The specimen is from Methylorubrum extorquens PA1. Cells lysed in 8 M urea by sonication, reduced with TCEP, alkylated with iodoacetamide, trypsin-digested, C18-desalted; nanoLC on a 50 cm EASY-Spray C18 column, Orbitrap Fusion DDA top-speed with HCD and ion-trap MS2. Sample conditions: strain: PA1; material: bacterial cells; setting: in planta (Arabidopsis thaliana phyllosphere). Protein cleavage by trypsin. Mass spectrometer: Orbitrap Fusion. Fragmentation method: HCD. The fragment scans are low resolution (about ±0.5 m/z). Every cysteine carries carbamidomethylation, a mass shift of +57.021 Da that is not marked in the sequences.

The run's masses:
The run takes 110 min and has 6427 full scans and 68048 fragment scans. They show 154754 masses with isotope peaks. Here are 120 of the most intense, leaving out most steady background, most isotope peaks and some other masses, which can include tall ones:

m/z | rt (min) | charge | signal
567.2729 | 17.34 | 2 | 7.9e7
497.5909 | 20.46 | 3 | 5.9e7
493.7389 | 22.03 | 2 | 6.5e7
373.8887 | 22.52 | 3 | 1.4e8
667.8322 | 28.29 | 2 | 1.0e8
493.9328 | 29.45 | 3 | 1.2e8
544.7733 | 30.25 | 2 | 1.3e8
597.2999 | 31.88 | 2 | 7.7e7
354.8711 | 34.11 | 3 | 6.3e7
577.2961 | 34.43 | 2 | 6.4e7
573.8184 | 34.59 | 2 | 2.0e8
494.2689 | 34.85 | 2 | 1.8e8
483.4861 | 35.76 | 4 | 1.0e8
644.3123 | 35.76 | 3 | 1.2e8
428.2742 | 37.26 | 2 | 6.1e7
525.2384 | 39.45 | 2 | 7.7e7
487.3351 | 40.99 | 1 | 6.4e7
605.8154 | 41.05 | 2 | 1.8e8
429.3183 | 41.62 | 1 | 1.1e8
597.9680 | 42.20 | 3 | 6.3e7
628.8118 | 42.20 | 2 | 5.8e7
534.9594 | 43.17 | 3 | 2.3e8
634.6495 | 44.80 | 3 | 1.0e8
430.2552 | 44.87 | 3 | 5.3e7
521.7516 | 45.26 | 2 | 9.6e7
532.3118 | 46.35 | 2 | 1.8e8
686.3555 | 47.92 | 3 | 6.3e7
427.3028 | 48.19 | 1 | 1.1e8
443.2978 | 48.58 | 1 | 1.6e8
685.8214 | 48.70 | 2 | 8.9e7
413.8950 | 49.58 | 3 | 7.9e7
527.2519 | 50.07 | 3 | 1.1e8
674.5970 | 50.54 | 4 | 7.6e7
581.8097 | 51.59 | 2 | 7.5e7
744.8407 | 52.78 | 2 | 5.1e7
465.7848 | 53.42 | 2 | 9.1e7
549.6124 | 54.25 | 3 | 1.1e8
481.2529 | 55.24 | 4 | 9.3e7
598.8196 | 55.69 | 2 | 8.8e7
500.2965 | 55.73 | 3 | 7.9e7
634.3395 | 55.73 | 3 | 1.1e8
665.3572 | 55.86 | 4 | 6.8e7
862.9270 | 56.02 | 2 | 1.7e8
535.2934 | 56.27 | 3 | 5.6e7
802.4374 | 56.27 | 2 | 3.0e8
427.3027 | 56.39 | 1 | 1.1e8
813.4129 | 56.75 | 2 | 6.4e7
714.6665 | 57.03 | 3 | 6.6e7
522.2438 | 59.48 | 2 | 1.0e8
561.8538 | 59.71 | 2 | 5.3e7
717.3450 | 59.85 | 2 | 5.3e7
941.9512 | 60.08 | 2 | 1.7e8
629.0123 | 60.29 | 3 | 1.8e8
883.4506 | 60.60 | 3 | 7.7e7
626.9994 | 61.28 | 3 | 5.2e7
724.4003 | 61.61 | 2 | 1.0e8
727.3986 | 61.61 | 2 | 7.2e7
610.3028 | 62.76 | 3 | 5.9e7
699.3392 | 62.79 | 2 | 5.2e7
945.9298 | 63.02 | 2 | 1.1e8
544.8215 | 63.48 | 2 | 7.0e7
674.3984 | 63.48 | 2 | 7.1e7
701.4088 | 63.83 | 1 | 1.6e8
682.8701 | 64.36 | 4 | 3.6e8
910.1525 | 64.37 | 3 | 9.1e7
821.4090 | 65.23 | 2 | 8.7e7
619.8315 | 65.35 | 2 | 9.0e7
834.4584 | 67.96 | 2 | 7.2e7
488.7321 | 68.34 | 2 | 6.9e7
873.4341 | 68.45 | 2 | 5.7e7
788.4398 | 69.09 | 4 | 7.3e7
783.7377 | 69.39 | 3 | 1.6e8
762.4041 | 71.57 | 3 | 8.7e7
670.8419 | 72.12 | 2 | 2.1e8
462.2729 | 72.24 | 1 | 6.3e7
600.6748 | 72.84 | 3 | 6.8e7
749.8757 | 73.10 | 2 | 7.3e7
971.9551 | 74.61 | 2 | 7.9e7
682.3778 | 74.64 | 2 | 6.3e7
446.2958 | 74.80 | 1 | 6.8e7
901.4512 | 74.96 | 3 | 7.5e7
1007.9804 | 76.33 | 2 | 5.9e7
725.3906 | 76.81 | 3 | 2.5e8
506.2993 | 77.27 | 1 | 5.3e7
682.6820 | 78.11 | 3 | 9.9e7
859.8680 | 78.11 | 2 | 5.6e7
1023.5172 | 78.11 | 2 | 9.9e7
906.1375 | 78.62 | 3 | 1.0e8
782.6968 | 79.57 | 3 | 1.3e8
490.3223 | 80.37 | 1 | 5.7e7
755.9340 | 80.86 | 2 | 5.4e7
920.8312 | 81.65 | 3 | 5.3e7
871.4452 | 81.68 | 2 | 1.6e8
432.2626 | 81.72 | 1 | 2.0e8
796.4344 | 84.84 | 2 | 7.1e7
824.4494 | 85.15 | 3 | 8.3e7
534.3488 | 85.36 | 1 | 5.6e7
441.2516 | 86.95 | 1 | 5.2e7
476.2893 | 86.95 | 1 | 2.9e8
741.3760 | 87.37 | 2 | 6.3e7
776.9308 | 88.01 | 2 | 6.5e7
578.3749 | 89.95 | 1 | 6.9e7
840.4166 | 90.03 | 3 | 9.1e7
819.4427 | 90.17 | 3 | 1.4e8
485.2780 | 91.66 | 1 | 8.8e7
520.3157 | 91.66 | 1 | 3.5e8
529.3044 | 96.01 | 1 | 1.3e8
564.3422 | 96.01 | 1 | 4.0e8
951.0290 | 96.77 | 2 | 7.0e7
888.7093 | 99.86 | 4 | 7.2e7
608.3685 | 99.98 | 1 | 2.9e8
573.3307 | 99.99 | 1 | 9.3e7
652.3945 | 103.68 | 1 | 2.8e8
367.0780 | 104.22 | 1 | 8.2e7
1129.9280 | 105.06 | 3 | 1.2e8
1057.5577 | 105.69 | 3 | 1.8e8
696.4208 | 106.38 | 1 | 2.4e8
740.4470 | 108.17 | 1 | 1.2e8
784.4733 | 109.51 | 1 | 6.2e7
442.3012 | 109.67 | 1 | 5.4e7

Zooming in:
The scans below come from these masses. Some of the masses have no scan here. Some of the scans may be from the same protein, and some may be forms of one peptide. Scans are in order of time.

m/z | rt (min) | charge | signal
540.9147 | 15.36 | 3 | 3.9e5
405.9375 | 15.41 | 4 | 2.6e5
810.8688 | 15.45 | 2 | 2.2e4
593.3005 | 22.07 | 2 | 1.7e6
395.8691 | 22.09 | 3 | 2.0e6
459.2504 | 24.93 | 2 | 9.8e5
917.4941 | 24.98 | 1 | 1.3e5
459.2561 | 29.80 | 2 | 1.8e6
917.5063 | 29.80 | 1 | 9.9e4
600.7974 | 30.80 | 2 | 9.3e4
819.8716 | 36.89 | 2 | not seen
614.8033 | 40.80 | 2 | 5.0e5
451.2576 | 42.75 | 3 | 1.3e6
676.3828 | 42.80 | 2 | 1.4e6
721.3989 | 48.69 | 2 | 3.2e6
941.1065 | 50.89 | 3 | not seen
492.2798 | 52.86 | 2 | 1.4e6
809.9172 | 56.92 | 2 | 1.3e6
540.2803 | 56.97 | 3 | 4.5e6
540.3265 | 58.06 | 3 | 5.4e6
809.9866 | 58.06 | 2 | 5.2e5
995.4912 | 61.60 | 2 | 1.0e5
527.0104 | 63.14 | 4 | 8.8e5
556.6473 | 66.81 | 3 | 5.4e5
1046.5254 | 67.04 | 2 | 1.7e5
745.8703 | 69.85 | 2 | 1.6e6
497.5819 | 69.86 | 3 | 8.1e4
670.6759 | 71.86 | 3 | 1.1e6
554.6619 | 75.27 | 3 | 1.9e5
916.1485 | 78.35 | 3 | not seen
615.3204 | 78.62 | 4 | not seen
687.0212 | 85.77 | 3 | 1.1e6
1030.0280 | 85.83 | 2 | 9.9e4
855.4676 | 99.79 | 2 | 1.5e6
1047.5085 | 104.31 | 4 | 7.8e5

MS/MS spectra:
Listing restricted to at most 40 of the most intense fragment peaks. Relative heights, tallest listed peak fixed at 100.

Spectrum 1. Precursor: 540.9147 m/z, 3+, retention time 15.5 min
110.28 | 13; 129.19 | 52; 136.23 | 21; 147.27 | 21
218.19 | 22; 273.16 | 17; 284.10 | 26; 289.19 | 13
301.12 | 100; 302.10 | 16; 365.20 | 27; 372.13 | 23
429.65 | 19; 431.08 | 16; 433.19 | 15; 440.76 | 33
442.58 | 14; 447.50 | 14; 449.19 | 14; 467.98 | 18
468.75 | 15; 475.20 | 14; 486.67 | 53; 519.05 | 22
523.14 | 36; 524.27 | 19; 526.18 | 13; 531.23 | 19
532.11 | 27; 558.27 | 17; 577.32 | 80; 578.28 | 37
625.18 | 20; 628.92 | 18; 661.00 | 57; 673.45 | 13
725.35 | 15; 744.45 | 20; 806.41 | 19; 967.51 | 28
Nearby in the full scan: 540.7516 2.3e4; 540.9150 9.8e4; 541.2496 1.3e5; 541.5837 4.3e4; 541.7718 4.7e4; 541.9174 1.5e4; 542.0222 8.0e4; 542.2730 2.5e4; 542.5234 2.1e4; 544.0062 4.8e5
Plausible peptides:
#1 YHAGEEKNDPDFAK, 0.99
Source protein: Phosphoglycerate kinase (pgk, A9W5A7, Methylorubrum extorquens)
Annotation: 129.19 [y1-H2O]; 147.27 [y1]; 218.19 [y2]; 273.16 [a2]; 289.19 [y5++]; 301.12 [b2]; 365.20 [y3]; 372.13 [b3]; 467.98 [y8++]; 486.67 [y13+++]; 523.14 [b9++]; 558.27 [b5]; 577.32 [y5]; 578.28 [y5 13C]; 625.18 [y11++]; 628.92 [b11++]; 661.00 [y12++]; 806.41 [y7]

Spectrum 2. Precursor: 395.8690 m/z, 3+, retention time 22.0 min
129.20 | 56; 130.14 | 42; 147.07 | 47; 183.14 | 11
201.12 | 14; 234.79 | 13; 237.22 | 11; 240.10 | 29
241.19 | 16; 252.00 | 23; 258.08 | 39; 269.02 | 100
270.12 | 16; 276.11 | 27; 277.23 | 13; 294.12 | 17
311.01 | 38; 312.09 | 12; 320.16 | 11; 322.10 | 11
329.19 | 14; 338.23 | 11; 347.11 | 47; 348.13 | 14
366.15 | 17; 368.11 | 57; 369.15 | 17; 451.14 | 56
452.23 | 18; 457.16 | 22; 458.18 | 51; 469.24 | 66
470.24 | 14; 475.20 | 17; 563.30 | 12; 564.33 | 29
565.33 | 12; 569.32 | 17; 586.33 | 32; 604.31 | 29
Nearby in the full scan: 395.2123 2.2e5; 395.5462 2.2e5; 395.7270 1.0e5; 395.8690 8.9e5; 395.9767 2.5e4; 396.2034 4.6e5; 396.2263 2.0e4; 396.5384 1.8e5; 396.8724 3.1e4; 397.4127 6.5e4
Plausible peptides:
#1 MHVTIEQAEK, 0.99
Source protein: Formaldehyde-sensing protein EfgA (efgA, P0DX96, Methylorubrum extorquens)
Annotation: 147.07 [y1]; 269.02 [b2]; 276.11 [y2]; 347.11 [y3]; 368.11 [b3]; 369.15 [b3 13C]; 451.14 [b4-H2O]; 452.23 [b4-H2O 13C]; 457.16 [y4-H2O]; 469.24 [b4]; 470.24 [b4 13C]; 475.20 [y4]; 604.31 [y5]

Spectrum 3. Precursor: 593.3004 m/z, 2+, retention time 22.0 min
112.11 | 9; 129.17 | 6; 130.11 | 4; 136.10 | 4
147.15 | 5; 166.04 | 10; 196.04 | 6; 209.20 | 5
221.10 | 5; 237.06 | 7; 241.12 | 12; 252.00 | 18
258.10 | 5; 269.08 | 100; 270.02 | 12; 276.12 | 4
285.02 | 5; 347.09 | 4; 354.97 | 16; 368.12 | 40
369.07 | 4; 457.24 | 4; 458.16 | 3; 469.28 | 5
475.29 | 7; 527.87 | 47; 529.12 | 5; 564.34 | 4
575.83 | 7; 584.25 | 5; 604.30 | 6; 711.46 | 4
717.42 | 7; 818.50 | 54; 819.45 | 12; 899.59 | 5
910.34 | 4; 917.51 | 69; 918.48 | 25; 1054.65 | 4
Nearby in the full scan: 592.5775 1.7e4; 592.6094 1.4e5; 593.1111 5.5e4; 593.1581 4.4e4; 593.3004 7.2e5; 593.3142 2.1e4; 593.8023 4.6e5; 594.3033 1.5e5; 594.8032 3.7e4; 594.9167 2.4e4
Same neutral mass as scan 2, at another charge and at about the same time. Recurring here: scan 2's b2, b3, b4, y1, y2, y3, y4 and y5.
Plausible peptides:
#1 MHVTIEQAEK, 0.99
Source protein: Formaldehyde-sensing protein EfgA (efgA, P0DX96, Methylorubrum extorquens)
Annotation: 129.17 [y1-H2O]; 147.15 [y1]; 241.12 [a2]; 258.10 [y2-H2O]; 269.08 [b2]; 276.12 [y2]; 347.09 [y3]; 368.12 [b3]; 369.07 [b3 13C]; 457.24 [y4-H2O]; 469.28 [b4]; 475.29 [y4]; 527.87 [y9++]; 564.34 [b5-H2O]; 584.25 [precursor-H2O++]; 604.30 [y5]; 711.46 [b6]; 717.42 [y6]; 818.50 [y7]; 819.45 [y7 13C]; 899.59 [y8-H2O]; 910.34 [b8]; 917.51 [y8]; 918.48 [y8 13C]; 1054.65 [y9]

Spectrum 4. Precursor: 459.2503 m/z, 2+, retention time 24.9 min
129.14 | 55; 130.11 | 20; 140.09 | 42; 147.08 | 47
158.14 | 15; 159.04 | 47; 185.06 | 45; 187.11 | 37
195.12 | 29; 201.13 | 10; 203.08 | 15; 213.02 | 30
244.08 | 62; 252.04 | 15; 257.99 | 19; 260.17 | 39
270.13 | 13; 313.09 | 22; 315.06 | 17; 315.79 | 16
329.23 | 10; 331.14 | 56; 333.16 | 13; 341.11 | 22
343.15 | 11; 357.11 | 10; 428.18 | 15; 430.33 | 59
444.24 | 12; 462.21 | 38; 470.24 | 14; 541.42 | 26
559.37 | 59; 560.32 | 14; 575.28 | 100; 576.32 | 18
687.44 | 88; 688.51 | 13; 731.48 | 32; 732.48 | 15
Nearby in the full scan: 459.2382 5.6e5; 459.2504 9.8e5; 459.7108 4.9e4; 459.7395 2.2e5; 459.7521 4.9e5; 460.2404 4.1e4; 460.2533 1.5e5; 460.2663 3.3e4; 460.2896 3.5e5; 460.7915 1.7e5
Plausible peptides:
#1 ETGAEVALK, 0.99
Source protein: NAD(P)H dehydrogenase (quinone) (Mext_4280, A9VY95, Methylorubrum extorquens)
Annotation: 129.14 [y1-H2O]; 147.08 [y1]; 203.08 [a2]; 213.02 [b2-H2O]; 260.17 [y2 or a3]; 270.13 [b3-H2O]; 315.79 [y6++]; 331.14 [y3]; 341.11 [b4-H2O]; 430.33 [y4]; 470.24 [b5-H2O]; 559.37 [y5]; 560.32 [y5 13C]; 687.44 [y7]; 688.51 [y7 13C]

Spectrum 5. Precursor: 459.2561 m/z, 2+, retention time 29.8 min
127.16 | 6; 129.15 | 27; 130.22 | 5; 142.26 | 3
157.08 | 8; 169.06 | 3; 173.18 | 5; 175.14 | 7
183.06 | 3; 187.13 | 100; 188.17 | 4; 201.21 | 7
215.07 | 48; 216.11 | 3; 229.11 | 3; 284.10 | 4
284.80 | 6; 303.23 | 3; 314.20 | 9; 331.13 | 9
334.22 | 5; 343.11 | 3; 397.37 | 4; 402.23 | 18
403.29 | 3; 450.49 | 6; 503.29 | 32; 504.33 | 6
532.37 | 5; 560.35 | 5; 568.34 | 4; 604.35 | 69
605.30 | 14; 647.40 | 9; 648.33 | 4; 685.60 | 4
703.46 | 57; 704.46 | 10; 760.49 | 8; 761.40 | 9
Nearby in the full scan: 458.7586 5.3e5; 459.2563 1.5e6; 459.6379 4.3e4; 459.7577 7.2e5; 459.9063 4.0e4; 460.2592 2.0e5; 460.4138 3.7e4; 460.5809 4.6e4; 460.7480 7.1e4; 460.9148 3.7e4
Plausible peptides:
#1 DVVTTAGVR, 0.99
Source protein: CoxB-like protein (TK0001_1603, A0A2N9ALJ1, Methylorubrum extorquens)
Annotation: 157.08 [y1-H2O]; 175.14 [y1]; 187.13 [a2]; 215.07 [b2]; 314.20 [b3]; 331.13 [y3]; 402.23 [y4]; 403.29 [y4 13C]; 503.29 [y5]; 504.33 [y5 13C]; 604.35 [y6]; 605.30 [y6 13C]; 703.46 [y7]; 704.46 [y7 13C]

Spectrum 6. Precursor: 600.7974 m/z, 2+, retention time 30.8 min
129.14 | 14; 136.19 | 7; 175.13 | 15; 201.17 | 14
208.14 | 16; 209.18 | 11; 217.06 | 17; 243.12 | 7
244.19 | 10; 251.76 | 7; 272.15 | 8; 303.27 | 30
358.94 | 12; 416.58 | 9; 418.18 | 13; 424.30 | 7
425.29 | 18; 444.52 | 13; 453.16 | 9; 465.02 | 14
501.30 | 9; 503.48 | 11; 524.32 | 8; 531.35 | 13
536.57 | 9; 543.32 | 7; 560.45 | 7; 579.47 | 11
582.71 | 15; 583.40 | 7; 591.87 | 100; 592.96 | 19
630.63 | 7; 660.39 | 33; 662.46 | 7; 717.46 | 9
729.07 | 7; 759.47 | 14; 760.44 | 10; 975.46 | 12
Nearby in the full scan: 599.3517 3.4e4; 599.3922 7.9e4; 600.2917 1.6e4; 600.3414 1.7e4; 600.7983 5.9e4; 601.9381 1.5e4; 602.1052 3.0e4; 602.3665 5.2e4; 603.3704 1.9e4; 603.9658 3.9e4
Plausible peptides:
#1 QPSEVELDGAR, 0.99
Source protein: NAD(P)H dehydrogenase (quinone) (Mext_4280, A9VY95, Methylorubrum extorquens)
Annotation: 175.13 [y1]; 208.14 [b2-H2O]; 303.27 [y3]; 418.18 [y4]; 424.30 [b4-H2O]; 425.29 [b4-NH3]; 524.32 [b5-NH3]; 531.35 [y5]; 591.87 [precursor-H2O++]; 660.39 [y6]; 759.47 [y7]; 975.46 [y9]

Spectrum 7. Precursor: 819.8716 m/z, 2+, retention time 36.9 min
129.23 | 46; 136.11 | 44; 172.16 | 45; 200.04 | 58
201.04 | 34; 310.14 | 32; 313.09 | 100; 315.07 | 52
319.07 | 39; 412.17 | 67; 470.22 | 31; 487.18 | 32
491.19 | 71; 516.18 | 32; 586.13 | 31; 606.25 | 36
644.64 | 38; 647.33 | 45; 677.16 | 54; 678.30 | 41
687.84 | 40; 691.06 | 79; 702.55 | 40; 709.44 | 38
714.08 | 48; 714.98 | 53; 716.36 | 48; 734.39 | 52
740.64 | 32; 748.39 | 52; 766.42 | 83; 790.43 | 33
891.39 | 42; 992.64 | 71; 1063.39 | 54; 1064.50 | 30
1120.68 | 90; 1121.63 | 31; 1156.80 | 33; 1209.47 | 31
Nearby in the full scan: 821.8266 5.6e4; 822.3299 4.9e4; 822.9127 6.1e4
Plausible peptides:
#1 GNSPYGATTIADGDGSR, 0.99
Source protein: NAD(P)H dehydrogenase (quinone) (Mext_4280, A9VY95, Methylorubrum extorquens)
Annotation: 136.11 [imm. Y]; 172.16 [b2]; 319.07 [y3]; 491.19 [y5]; 606.25 [y6]; 647.33 [b7]; 677.16 [y7]; 691.06 [y14++]; 734.39 [y15++]; 748.39 [b8]; 790.43 [y8]; 891.39 [y9]; 992.64 [y10]; 1063.39 [y11]; 1064.50 [y11 13C]; 1120.68 [y12]; 1121.63 [y12 13C]

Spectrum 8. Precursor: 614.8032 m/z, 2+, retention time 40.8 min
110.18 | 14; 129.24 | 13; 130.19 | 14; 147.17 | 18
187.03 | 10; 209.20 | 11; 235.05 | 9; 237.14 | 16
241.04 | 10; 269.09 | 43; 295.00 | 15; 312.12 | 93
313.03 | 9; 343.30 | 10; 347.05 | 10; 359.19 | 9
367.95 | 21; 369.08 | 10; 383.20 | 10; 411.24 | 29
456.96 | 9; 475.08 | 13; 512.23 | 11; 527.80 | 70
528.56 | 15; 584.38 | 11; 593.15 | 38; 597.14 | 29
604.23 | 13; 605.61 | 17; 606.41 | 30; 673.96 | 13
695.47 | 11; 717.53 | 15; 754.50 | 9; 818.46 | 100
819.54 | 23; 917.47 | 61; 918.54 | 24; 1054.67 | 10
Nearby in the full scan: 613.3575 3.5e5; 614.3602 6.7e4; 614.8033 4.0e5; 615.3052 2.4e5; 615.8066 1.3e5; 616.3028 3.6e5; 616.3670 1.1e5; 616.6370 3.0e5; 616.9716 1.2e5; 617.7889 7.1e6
Compared with scan 3, this peptide measures about 43.01 Da heavier. Shared peaks include scan 3's y3, y4, y5, y6, y7, y8, y9 and y9++. Shifted by that mass: scan 3's b2 to 312.12, b3 to 411.24, b4 to 512.23, b6 to 754.50.
Plausible peptides:
#1 [Carbamyl]-MHVTIEQAEK, 0.80
Source protein: Formaldehyde-sensing protein EfgA (efgA, P0DX96, Methylorubrum extorquens), if the peptide is right
Annotation: 110.18 [imm. H]; 129.24 [y1-H2O]; 130.19 [y1-NH3]; 147.17 [y1]; 312.12 [b2]; 347.05 [y3]; 359.19 [y6++]; 383.20 [a3]; 411.24 [b3]; 475.08 [y4]; 512.23 [b4]; 527.80 [y9++]; 604.23 [y5]; 605.61 [precursor-H2O++]; 717.53 [y6]; 754.50 [b6]; 818.46 [y7]; 819.54 [y7 13C]; 917.47 [y8]; 918.54 [y8 13C]; 1054.67 [y9]

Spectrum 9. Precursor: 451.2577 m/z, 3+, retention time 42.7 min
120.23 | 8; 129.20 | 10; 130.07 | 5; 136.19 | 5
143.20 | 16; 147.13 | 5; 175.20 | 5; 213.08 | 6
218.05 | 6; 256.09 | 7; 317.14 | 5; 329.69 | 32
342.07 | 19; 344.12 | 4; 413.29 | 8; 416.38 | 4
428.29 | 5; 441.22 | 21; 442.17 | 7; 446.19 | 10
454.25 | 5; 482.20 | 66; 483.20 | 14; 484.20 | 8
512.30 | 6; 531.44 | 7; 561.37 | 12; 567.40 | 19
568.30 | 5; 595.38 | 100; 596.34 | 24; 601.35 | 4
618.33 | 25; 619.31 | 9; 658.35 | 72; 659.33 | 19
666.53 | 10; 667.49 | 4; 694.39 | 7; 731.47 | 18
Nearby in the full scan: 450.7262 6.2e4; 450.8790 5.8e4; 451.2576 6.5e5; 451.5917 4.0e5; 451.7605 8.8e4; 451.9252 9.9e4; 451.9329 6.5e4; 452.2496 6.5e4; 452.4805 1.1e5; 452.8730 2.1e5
Plausible peptides:
#1 RVPELVPDEVAK, 0.99
Source protein: NAD(P)H dehydrogenase (quinone) (Mext_4280, A9VY95, Methylorubrum extorquens)
Annotation: 147.13 [y1]; 218.05 [y2]; 256.09 [b2]; 317.14 [y3]; 329.69 [y6++]; 428.29 [y4-H2O]; 446.19 [y4]; 482.20 [b4]; 483.20 [b4 13C]; 561.37 [y5]; 595.38 [b5]; 596.34 [b5 13C]; 658.35 [y6]; 659.33 [y6 13C]; 694.39 [b6]

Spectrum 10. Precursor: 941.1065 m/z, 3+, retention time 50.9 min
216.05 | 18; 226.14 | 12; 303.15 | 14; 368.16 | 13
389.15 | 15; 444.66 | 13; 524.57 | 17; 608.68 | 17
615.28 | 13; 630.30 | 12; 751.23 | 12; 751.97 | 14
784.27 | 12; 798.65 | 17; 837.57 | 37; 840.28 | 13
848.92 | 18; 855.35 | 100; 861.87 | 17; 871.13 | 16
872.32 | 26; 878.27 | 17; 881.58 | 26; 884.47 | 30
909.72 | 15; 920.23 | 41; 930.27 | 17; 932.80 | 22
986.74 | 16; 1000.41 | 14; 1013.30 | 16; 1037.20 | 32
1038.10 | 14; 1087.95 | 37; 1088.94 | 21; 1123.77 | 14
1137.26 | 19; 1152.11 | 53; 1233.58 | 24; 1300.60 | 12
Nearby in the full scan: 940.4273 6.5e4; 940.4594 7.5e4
Plausible peptides:
#1 GNSPYGATTIADGDGSRQ[Deamidated]PSEVELDGAR, 0.65
Source protein: NAD(P)H dehydrogenase (quinone) (Mext_4280, A9VY95, Methylorubrum extorquens), if the peptide is right
Annotation: 303.15 [y3]; 444.66 [y8++]; 630.30 [b7-NH3]; 751.23 [y14++]; 837.57 [y16++]; 855.35 [y25+++]; 884.47 [y26+++]; 930.27 [y18++]; 1037.20 [y20++]; 1087.95 [y21++]; 1123.77 [y22++]; 1137.26 [b23-H2O++]; 1152.11 [y23++]; 1233.58 [y24++]

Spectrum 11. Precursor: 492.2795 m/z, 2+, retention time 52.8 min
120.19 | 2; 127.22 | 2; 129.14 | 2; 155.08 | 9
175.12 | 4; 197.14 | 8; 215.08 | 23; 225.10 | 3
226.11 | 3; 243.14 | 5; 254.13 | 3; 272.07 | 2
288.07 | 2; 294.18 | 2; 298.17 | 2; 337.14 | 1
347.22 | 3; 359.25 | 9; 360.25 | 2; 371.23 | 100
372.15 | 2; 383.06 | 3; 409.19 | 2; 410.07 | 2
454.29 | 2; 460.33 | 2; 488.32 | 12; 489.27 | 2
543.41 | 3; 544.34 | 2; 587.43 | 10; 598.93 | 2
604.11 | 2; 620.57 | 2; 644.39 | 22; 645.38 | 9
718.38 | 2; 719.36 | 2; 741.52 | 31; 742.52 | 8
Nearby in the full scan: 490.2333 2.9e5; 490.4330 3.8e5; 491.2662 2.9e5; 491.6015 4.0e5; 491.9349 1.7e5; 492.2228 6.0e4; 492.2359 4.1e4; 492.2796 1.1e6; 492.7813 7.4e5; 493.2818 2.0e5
Plausible peptides:
#1 ELPGVEALR, 0.99
Source protein: Phosphoglycerate kinase (pgk, A9W5A7, Methylorubrum extorquens)
Annotation: 175.12 [y1]; 215.08 [a2]; 225.10 [b2-H2O]; 226.11 [b2-NH3]; 243.14 [b2]; 288.07 [y2]; 359.25 [y3]; 360.25 [y3 13C]; 371.23 [y7++]; 488.32 [y4]; 489.27 [y4 13C]; 587.43 [y5]; 644.39 [y6]; 645.38 [y6 13C]; 741.52 [y7]; 742.52 [y7 13C]

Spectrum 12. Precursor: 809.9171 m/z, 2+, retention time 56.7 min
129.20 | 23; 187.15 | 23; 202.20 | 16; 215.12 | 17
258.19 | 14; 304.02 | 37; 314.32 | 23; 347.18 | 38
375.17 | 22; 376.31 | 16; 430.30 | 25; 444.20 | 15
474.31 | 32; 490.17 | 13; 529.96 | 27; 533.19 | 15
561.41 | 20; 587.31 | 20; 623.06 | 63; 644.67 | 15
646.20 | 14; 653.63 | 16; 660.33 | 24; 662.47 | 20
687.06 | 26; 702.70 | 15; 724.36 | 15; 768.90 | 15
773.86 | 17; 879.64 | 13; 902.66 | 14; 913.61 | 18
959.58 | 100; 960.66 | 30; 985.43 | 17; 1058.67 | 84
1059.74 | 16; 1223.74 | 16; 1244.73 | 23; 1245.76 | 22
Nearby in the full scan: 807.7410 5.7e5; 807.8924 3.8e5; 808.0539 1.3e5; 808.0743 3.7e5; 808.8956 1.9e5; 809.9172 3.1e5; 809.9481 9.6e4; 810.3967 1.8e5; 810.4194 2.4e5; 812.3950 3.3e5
Plausible peptides:
#1 MDGAWVGSIDIAQKK, 0.99
Source protein: Formaldehyde-sensing protein EfgA (efgA, P0DX96, Methylorubrum extorquens)
Annotation: 129.20 [y1-H2O]; 258.19 [y2-NH3]; 304.02 [b3]; 347.18 [a4]; 375.17 [b4]; 474.31 [y4]; 529.96 [y10++]; 533.19 [a5]; 587.31 [y5]; 623.06 [y11++]; 660.33 [b6]; 687.06 [y13++]; 902.66 [y8]; 959.58 [y9]; 960.66 [y9 13C]; 1058.67 [y10]; 1059.74 [y10 13C]; 1244.73 [y11]; 1245.76 [y11 13C]

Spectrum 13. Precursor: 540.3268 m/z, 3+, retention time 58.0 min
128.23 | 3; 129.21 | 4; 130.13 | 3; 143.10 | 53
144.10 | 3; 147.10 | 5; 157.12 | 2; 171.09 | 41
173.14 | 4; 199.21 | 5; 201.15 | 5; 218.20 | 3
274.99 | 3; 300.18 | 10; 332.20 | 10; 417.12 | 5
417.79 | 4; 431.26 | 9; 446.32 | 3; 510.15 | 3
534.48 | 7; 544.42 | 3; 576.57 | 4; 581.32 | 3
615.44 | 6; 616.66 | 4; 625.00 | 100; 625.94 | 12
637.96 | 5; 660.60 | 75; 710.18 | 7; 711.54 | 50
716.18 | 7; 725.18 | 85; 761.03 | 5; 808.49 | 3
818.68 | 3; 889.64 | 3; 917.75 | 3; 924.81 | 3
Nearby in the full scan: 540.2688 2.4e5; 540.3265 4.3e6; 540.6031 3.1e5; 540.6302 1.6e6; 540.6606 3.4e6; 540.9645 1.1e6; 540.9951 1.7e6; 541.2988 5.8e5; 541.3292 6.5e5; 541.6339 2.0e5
Plausible peptides:
#1 GLEAPARPVIAIVGGAK, 0.99
Source protein: Phosphoglycerate kinase (pgk, A9W5A7, Methylorubrum extorquens)
Annotation: 143.10 [a2]; 147.10 [y1]; 171.09 [b2]; 201.15 [y2-NH3]; 218.20 [y2]; 300.18 [b3]; 332.20 [y4]; 431.26 [y5]; 446.32 [b9++]; 544.42 [y6]; 576.57 [y12++]; 615.44 [y7]; 625.00 [y13++]; 660.60 [y14++]; 725.18 [y15++]

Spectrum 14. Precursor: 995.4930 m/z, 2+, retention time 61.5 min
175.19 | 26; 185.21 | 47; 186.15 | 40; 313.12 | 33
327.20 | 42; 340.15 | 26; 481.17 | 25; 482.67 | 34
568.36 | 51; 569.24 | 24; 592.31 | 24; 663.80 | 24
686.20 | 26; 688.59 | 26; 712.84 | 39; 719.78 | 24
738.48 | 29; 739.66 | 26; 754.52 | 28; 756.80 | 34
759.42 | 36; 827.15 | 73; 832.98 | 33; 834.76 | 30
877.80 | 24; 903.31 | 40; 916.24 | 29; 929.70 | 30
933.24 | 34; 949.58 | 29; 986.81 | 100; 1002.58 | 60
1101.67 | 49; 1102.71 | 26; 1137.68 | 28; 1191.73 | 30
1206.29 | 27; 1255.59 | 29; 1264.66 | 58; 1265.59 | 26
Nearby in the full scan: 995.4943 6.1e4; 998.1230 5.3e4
Plausible peptides:
#1 ALAANGDIYVNEAFSAAHR, 0.99
Source protein: Phosphoglycerate kinase (pgk, A9W5A7, Methylorubrum extorquens)
Annotation: 175.19 [y1]; 185.21 [b2]; 327.20 [b4]; 481.17 [b6-NH3]; 688.59 [y6]; 759.42 [y7]; 986.81 [precursor-H2O++]; 1002.58 [y9]; 1101.67 [y10]; 1102.71 [y10 13C]; 1264.66 [y11]; 1265.59 [y11 13C]

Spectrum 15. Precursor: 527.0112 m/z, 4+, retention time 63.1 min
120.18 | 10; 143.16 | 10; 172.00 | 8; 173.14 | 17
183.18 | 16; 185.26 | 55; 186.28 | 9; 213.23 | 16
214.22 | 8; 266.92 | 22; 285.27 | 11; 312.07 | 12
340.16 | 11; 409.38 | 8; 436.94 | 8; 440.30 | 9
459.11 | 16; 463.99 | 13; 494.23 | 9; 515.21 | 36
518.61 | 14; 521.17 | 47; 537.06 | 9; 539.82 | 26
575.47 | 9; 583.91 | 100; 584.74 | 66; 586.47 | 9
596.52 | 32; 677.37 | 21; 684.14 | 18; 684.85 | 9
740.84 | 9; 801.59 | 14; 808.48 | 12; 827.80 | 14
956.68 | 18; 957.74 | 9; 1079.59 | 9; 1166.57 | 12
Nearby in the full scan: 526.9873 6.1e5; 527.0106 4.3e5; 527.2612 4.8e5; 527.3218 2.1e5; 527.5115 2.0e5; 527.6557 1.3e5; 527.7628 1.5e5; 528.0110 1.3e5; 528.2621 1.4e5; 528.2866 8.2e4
Plausible peptides: none found

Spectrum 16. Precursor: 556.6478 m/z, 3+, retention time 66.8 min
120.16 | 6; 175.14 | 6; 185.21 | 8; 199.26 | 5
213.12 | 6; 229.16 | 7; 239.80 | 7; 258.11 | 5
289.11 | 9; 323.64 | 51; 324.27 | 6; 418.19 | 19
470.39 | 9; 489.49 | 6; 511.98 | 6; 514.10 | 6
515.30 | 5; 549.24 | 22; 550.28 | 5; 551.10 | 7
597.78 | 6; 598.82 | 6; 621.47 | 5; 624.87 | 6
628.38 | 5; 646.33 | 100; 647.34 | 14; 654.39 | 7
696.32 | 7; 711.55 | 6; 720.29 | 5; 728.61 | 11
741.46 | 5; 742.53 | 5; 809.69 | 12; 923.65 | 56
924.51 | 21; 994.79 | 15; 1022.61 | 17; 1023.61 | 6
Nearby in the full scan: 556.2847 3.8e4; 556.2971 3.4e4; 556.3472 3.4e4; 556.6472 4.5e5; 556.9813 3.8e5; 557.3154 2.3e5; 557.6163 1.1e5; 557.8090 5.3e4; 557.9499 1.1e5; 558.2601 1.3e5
Plausible peptides:
#1 VLLRVDLNVPMEGGR, 0.99
Source protein: Phosphoglycerate kinase (pgk, A9W5A7, Methylorubrum extorquens)
Annotation: 175.14 [y1]; 185.21 [a2]; 213.12 [b2]; 289.11 [y3]; 323.64 [y6++]; 418.19 [y4]; 511.98 [b9++]; 549.24 [y5]; 550.28 [y5 13C]; 646.33 [y6]; 647.34 [y6 13C]; 696.32 [b6]; 728.61 [y13++]; 809.69 [b7]; 923.65 [b8]; 924.51 [b8 13C]; 1022.61 [b9]; 1023.61 [b9 13C]

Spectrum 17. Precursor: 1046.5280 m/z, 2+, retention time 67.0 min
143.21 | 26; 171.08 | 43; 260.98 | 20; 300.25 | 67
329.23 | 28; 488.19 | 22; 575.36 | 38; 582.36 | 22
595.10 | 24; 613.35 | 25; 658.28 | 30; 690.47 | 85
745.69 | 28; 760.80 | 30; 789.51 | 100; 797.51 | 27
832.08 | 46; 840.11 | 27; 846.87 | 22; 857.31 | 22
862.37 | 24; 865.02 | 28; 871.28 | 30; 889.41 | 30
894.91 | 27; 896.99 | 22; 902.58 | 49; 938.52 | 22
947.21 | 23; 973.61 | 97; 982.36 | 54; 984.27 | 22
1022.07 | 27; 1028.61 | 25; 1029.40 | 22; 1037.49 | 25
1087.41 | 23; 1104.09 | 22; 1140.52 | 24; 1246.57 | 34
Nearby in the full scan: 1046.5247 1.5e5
Plausible peptides:
#1 AVELGTQM[Oxidation]CIAIVDSGGNLK, 0.99
Source protein: Formaldehyde-sensing protein EfgA (efgA, P0DX96, Methylorubrum extorquens)
Annotation: 143.21 [a2]; 171.08 [b2]; 300.25 [b3]; 575.36 [y6]; 690.47 [y7]; 789.51 [y8]; 896.99 [y17++]; 902.58 [y9]; 973.61 [y10]; 1037.49 [precursor-H2O++]; 1246.57 [y12]

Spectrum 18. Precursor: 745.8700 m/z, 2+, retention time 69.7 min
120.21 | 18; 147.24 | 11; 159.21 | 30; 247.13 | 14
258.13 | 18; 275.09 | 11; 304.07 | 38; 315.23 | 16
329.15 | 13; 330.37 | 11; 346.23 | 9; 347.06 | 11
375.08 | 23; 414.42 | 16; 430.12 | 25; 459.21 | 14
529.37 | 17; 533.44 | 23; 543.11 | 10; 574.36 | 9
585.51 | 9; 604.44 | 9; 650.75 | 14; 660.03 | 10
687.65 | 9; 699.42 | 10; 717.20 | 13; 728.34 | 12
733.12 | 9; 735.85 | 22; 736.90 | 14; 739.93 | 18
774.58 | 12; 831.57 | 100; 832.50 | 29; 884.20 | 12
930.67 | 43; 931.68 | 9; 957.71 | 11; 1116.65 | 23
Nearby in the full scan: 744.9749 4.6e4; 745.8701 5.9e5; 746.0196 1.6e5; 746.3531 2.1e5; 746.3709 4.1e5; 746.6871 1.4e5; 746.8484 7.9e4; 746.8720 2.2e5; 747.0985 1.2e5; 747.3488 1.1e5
Against scan 12, this peptide measures about 128.09 Da lighter. Recurring here: scan 12's b3 and b4. Shifted by that mass: that scan's y4 to 346.23 (y3 here), y5 to 459.21 (y4 here), y8 to 774.58 (y7 here), y9 to 831.57 (y8 here), y10 to 930.67 (y9 here).
Plausible peptides:
#1 MDGAWVGSIDIAQK, 0.99
Source protein: Formaldehyde-sensing protein EfgA (efgA, P0DX96, Methylorubrum extorquens)
Annotation: 147.24 [y1]; 159.21 [imm. W]; 247.13 [b2]; 258.13 [y2-NH3]; 275.09 [y2]; 304.07 [b3]; 329.15 [y3-NH3]; 346.23 [y3]; 347.06 [a4]; 375.08 [b4]; 459.21 [y4]; 543.11 [b5-H2O]; 574.36 [y5]; 687.65 [y6]; 699.42 [b7-H2O]; 717.20 [b7]; 774.58 [y7]; 831.57 [y8]; 832.50 [y8 13C]; 930.67 [y9]; 931.68 [y9 13C]; 1116.65 [y10]

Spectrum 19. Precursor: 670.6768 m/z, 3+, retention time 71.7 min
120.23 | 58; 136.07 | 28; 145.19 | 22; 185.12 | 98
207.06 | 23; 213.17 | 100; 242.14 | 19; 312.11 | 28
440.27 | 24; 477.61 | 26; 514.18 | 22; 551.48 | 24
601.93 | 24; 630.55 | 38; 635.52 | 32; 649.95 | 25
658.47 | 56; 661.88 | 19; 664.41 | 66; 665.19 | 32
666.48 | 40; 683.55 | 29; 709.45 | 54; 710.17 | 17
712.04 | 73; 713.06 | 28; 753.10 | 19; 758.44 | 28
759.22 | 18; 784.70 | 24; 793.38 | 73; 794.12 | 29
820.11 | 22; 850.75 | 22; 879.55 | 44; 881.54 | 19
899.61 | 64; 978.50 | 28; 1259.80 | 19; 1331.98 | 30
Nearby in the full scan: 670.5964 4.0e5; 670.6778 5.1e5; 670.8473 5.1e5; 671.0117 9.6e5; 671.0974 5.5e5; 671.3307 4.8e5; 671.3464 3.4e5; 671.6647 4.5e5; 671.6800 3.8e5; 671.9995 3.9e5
Plausible peptides:
#1 VLVLYYSSWGHVEQMAK, 0.90
Source protein: NAD(P)H dehydrogenase (quinone) (Mext_4280, A9VY95, Methylorubrum extorquens)
Annotation: 136.07 [imm. Y]; 185.12 [a2]; 213.17 [b2]; 312.11 [b3]; 630.55 [y11++]; 712.04 [y12++]; 758.44 [b13-H2O++]; 784.70 [y13-H2O++]; 793.38 [y13++]; 881.54 [y8-H2O]; 899.61 [y8 or y15++]; 1259.80 [y11]

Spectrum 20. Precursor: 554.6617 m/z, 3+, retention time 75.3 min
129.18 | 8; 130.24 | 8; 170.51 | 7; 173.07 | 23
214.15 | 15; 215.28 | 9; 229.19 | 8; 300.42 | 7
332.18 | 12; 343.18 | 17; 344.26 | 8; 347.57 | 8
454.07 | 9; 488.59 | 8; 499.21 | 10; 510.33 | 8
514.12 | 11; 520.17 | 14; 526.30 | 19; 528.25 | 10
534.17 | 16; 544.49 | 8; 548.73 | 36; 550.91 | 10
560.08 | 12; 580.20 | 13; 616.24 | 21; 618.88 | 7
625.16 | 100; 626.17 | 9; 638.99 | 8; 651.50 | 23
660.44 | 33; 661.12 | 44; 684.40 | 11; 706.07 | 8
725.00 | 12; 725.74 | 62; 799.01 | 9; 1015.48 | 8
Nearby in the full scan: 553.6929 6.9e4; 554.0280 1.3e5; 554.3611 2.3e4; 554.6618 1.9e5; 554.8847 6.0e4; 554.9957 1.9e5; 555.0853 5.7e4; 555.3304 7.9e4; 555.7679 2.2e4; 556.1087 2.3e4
Plausible peptides:
#1 [Carbamyl]-GLEAPARPVIAIVGGAK, 0.40
Source protein: Phosphoglycerate kinase (pgk, A9W5A7, Methylorubrum extorquens), if the peptide is right
Annotation: 129.18 [y1-H2O]; 214.15 [b2]; 332.18 [y4]; 343.18 [b3]; 526.30 [y6-H2O]; 544.49 [y6]; 548.73 [precursor-H2O+++]; 550.91 [b11-H2O++]; 560.08 [b11++]; 625.16 [y13++]; 660.44 [y14++]; 725.00 [y15++]

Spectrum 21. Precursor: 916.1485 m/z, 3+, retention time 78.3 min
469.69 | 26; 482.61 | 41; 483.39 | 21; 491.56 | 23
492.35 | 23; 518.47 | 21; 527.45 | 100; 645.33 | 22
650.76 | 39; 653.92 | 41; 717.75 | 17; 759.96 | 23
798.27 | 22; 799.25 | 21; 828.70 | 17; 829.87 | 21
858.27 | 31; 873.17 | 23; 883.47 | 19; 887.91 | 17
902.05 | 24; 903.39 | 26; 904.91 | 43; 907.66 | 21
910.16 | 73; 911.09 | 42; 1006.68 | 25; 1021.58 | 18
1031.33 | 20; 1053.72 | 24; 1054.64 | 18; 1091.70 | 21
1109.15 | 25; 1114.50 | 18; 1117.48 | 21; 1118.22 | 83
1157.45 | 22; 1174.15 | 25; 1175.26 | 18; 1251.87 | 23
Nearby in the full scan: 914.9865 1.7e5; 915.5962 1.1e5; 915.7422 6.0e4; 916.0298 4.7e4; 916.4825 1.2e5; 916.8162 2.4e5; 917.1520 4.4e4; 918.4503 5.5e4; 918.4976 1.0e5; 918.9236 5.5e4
Plausible peptides:
#1 RLDASGAPTIAVVPVPEEGLGEAINDR, 0.90
Source protein: Threonylcarbamoyl-AMP synthase (TK0001_1353, A0A2N9AKS6, Methylorubrum extorquens)
Annotation: 527.45 [b11++]; 650.76 [y12++]; 798.27 [y15++]; 828.70 [b17-H2O++]; 902.05 [b18++]; 910.16 [precursor-H2O+++]; 1006.68 [b21-H2O++]; 1053.72 [b11]; 1054.64 [b11 13C]; 1251.87 [b13]

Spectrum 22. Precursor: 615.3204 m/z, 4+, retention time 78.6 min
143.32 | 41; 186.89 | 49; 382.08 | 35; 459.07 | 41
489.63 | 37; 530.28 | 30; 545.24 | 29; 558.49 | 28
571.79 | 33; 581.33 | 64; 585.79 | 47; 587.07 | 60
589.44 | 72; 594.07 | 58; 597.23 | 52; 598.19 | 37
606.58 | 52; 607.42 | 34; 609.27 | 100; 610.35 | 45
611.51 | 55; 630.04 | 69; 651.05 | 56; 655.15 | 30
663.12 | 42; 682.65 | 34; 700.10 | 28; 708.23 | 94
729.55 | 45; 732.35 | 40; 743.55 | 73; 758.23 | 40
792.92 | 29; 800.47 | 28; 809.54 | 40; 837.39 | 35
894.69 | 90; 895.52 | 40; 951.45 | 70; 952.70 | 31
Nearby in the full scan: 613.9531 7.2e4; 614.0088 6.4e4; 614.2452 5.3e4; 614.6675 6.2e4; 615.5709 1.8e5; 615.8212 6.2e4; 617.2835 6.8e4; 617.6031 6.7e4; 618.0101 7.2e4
Plausible peptides:
#1 VDMLVIGGGMANTFLHAQGKDVGK, 0.90
Source protein: Phosphoglycerate kinase (pgk, A9W5A7, Methylorubrum extorquens)
Annotation: 459.07 [b4]; 530.28 [a5]; 558.49 [b5]; 651.05 [y12++]; 708.23 [y13++]; 743.55 [y14++]; 837.39 [y16++]; 894.69 [y18++]; 951.45 [y19++]

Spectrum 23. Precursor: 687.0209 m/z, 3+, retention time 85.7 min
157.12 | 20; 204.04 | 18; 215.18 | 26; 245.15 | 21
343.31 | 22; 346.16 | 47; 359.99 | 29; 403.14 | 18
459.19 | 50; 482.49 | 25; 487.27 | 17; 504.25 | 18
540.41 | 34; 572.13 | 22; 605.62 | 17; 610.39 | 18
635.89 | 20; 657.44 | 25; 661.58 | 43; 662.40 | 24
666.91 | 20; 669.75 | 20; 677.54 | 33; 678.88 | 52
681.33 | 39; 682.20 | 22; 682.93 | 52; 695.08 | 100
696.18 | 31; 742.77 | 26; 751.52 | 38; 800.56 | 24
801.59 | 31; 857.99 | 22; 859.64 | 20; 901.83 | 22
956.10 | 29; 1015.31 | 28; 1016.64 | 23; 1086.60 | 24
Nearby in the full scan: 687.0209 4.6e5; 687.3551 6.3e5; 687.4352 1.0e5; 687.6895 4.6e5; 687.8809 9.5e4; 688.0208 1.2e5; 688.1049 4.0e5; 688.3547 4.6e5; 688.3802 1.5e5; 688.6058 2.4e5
Relative to scan 22, this peptide measures about 399.21 Da lighter. Recurring here: scan 22's b4. Shifted by that mass, divided by the ion's charge: scan 22's y18++ to 695.08 (y14++ here), y19++ to 751.52 (y15++ here).
Plausible peptides:
#1 VDMLVIGGGMANTFLHAQGK, 0.99
Source protein: Phosphoglycerate kinase (pgk, A9W5A7, Methylorubrum extorquens)
Annotation: 204.04 [y2]; 215.18 [b2]; 346.16 [b3]; 403.14 [y4]; 459.19 [b4]; 487.27 [b10++]; 540.41 [y5]; 572.13 [y17+++]; 657.44 [y13-H2O++]; 681.33 [precursor-H2O+++]; 695.08 [y14++]; 751.52 [y15++]; 800.56 [y7]; 1015.31 [y9]; 1086.60 [y10]

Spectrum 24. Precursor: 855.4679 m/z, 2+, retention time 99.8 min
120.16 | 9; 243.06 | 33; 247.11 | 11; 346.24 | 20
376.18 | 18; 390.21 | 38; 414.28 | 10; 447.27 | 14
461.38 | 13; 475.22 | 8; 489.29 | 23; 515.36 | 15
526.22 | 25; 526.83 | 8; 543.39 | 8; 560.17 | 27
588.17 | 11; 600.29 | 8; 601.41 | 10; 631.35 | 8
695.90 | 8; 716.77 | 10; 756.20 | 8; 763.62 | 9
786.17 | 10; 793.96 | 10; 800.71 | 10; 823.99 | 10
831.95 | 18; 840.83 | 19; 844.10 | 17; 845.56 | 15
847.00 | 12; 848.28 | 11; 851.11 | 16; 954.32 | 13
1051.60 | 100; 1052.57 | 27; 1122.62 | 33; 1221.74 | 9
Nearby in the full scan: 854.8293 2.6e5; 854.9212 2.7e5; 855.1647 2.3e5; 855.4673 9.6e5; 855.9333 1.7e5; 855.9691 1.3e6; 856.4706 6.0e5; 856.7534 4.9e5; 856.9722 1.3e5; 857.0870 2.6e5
Plausible peptides:
#1 LEFVVAPPTVFTFSR, 0.99
Source protein: CoxB-like protein (TK0001_1603, A0A2N9ALJ1, Methylorubrum extorquens)
Annotation: 120.16 [imm. F]; 243.06 [b2]; 390.21 [b3]; 461.38 [a4]; 489.29 [b4]; 526.22 [y9++]; 560.17 [a5]; 588.17 [b5]; 631.35 [a6]; 954.32 [y8 or b9]; 1051.60 [y9]; 1052.57 [y9 13C]; 1122.62 [y10]; 1221.74 [y11]

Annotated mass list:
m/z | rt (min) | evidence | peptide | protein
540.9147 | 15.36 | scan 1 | YHAGEEKNDPDFAK | pgk
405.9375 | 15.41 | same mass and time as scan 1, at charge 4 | YHAGEEKNDPDFAK | pgk
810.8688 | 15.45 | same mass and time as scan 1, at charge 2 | YHAGEEKNDPDFAK | pgk
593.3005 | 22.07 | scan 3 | MHVTIEQAEK | efgA
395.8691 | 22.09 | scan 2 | MHVTIEQAEK | efgA
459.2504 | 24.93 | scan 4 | ETGAEVALK | Mext_4280
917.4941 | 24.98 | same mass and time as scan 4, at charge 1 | ETGAEVALK | Mext_4280
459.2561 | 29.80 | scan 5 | DVVTTAGVR | CoxB-like protein (A0A2N9ALJ1)
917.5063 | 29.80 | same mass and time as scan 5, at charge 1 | DVVTTAGVR | CoxB-like protein (A0A2N9ALJ1)
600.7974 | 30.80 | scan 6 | QPSEVELDGAR | Mext_4280
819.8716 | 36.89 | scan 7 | GNSPYGATTIADGDGSR | Mext_4280
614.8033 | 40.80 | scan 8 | [Carbamyl]-MHVTIEQAEK (uncertain) | efgA, if the peptide is right
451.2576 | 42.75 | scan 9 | RVPELVPDEVAK | Mext_4280
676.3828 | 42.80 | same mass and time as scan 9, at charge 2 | RVPELVPDEVAK | Mext_4280
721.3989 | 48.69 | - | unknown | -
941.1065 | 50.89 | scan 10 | GNSPYGATTIADGDGSRQ[Deamidated]PSEVELDGAR (uncertain) | Mext_4280, if the peptide is right
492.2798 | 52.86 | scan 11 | ELPGVEALR | pgk
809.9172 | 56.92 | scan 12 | MDGAWVGSIDIAQKK | efgA
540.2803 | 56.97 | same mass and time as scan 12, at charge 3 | MDGAWVGSIDIAQKK | efgA
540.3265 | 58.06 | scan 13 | GLEAPARPVIAIVGGAK | pgk
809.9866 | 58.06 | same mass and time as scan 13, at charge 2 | GLEAPARPVIAIVGGAK | pgk
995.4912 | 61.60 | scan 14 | ALAANGDIYVNEAFSAAHR | pgk
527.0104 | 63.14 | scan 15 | unknown | -
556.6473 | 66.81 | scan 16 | VLLRVDLNVPMEGGR | pgk
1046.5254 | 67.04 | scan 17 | AVELGTQM[Oxidation]CIAIVDSGGNLK | efgA
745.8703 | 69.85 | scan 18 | MDGAWVGSIDIAQK | efgA
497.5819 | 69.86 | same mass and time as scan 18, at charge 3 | MDGAWVGSIDIAQK | efgA
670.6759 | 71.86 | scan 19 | VLVLYYSSWGHVEQMAK | Mext_4280
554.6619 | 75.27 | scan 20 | [Carbamyl]-GLEAPARPVIAIVGGAK (only a guess) | pgk, if the peptide is right
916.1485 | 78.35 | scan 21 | RLDASGAPTIAVVPVPEEGLGEAINDR | Threonylcarbamoyl-AMP synthase (A0A2N9AKS6)
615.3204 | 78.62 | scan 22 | VDMLVIGGGMANTFLHAQGKDVGK | pgk
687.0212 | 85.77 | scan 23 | VDMLVIGGGMANTFLHAQGK | pgk
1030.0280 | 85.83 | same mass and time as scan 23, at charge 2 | VDMLVIGGGMANTFLHAQGK | pgk
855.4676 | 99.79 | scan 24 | LEFVVAPPTVFTFSR | CoxB-like protein (A0A2N9ALJ1)
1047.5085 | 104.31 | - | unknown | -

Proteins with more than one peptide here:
- Scans 1, 11, 13, 14, 16, 22 and 23: 7 peptides of Phosphoglycerate kinase (pgk, A9W5A7, Methylorubrum extorquens). These scans cover residues 18-32, 121-153, 183-199, 214-237 and 389-397 of its 400 residues. Scan 20 may belong here too.
- Scans 2, 3, 12, 17 and 18: 4 peptides of Formaldehyde-sensing protein EfgA (efgA, P0DX96, Methylorubrum extorquens). These scans cover residues 1-10, 19-38 and 43-57 of its 144 residues. Scan 8 may belong here too.
- Scans 4, 6, 7, 9 and 19: 5 peptides of NAD(P)H dehydrogenase (quinone) (Mext_4280, A9VY95, Methylorubrum extorquens). These scans cover residues 4-20, 28-48 and 157-184 of its 199 residues. Scan 10 may belong here too.
- Scans 5 and 24: 2 peptides of CoxB-like protein (TK0001_1603, A0A2N9ALJ1, Methylorubrum extorquens). These scans cover residues 104-118 and 291-299 of its 330 residues.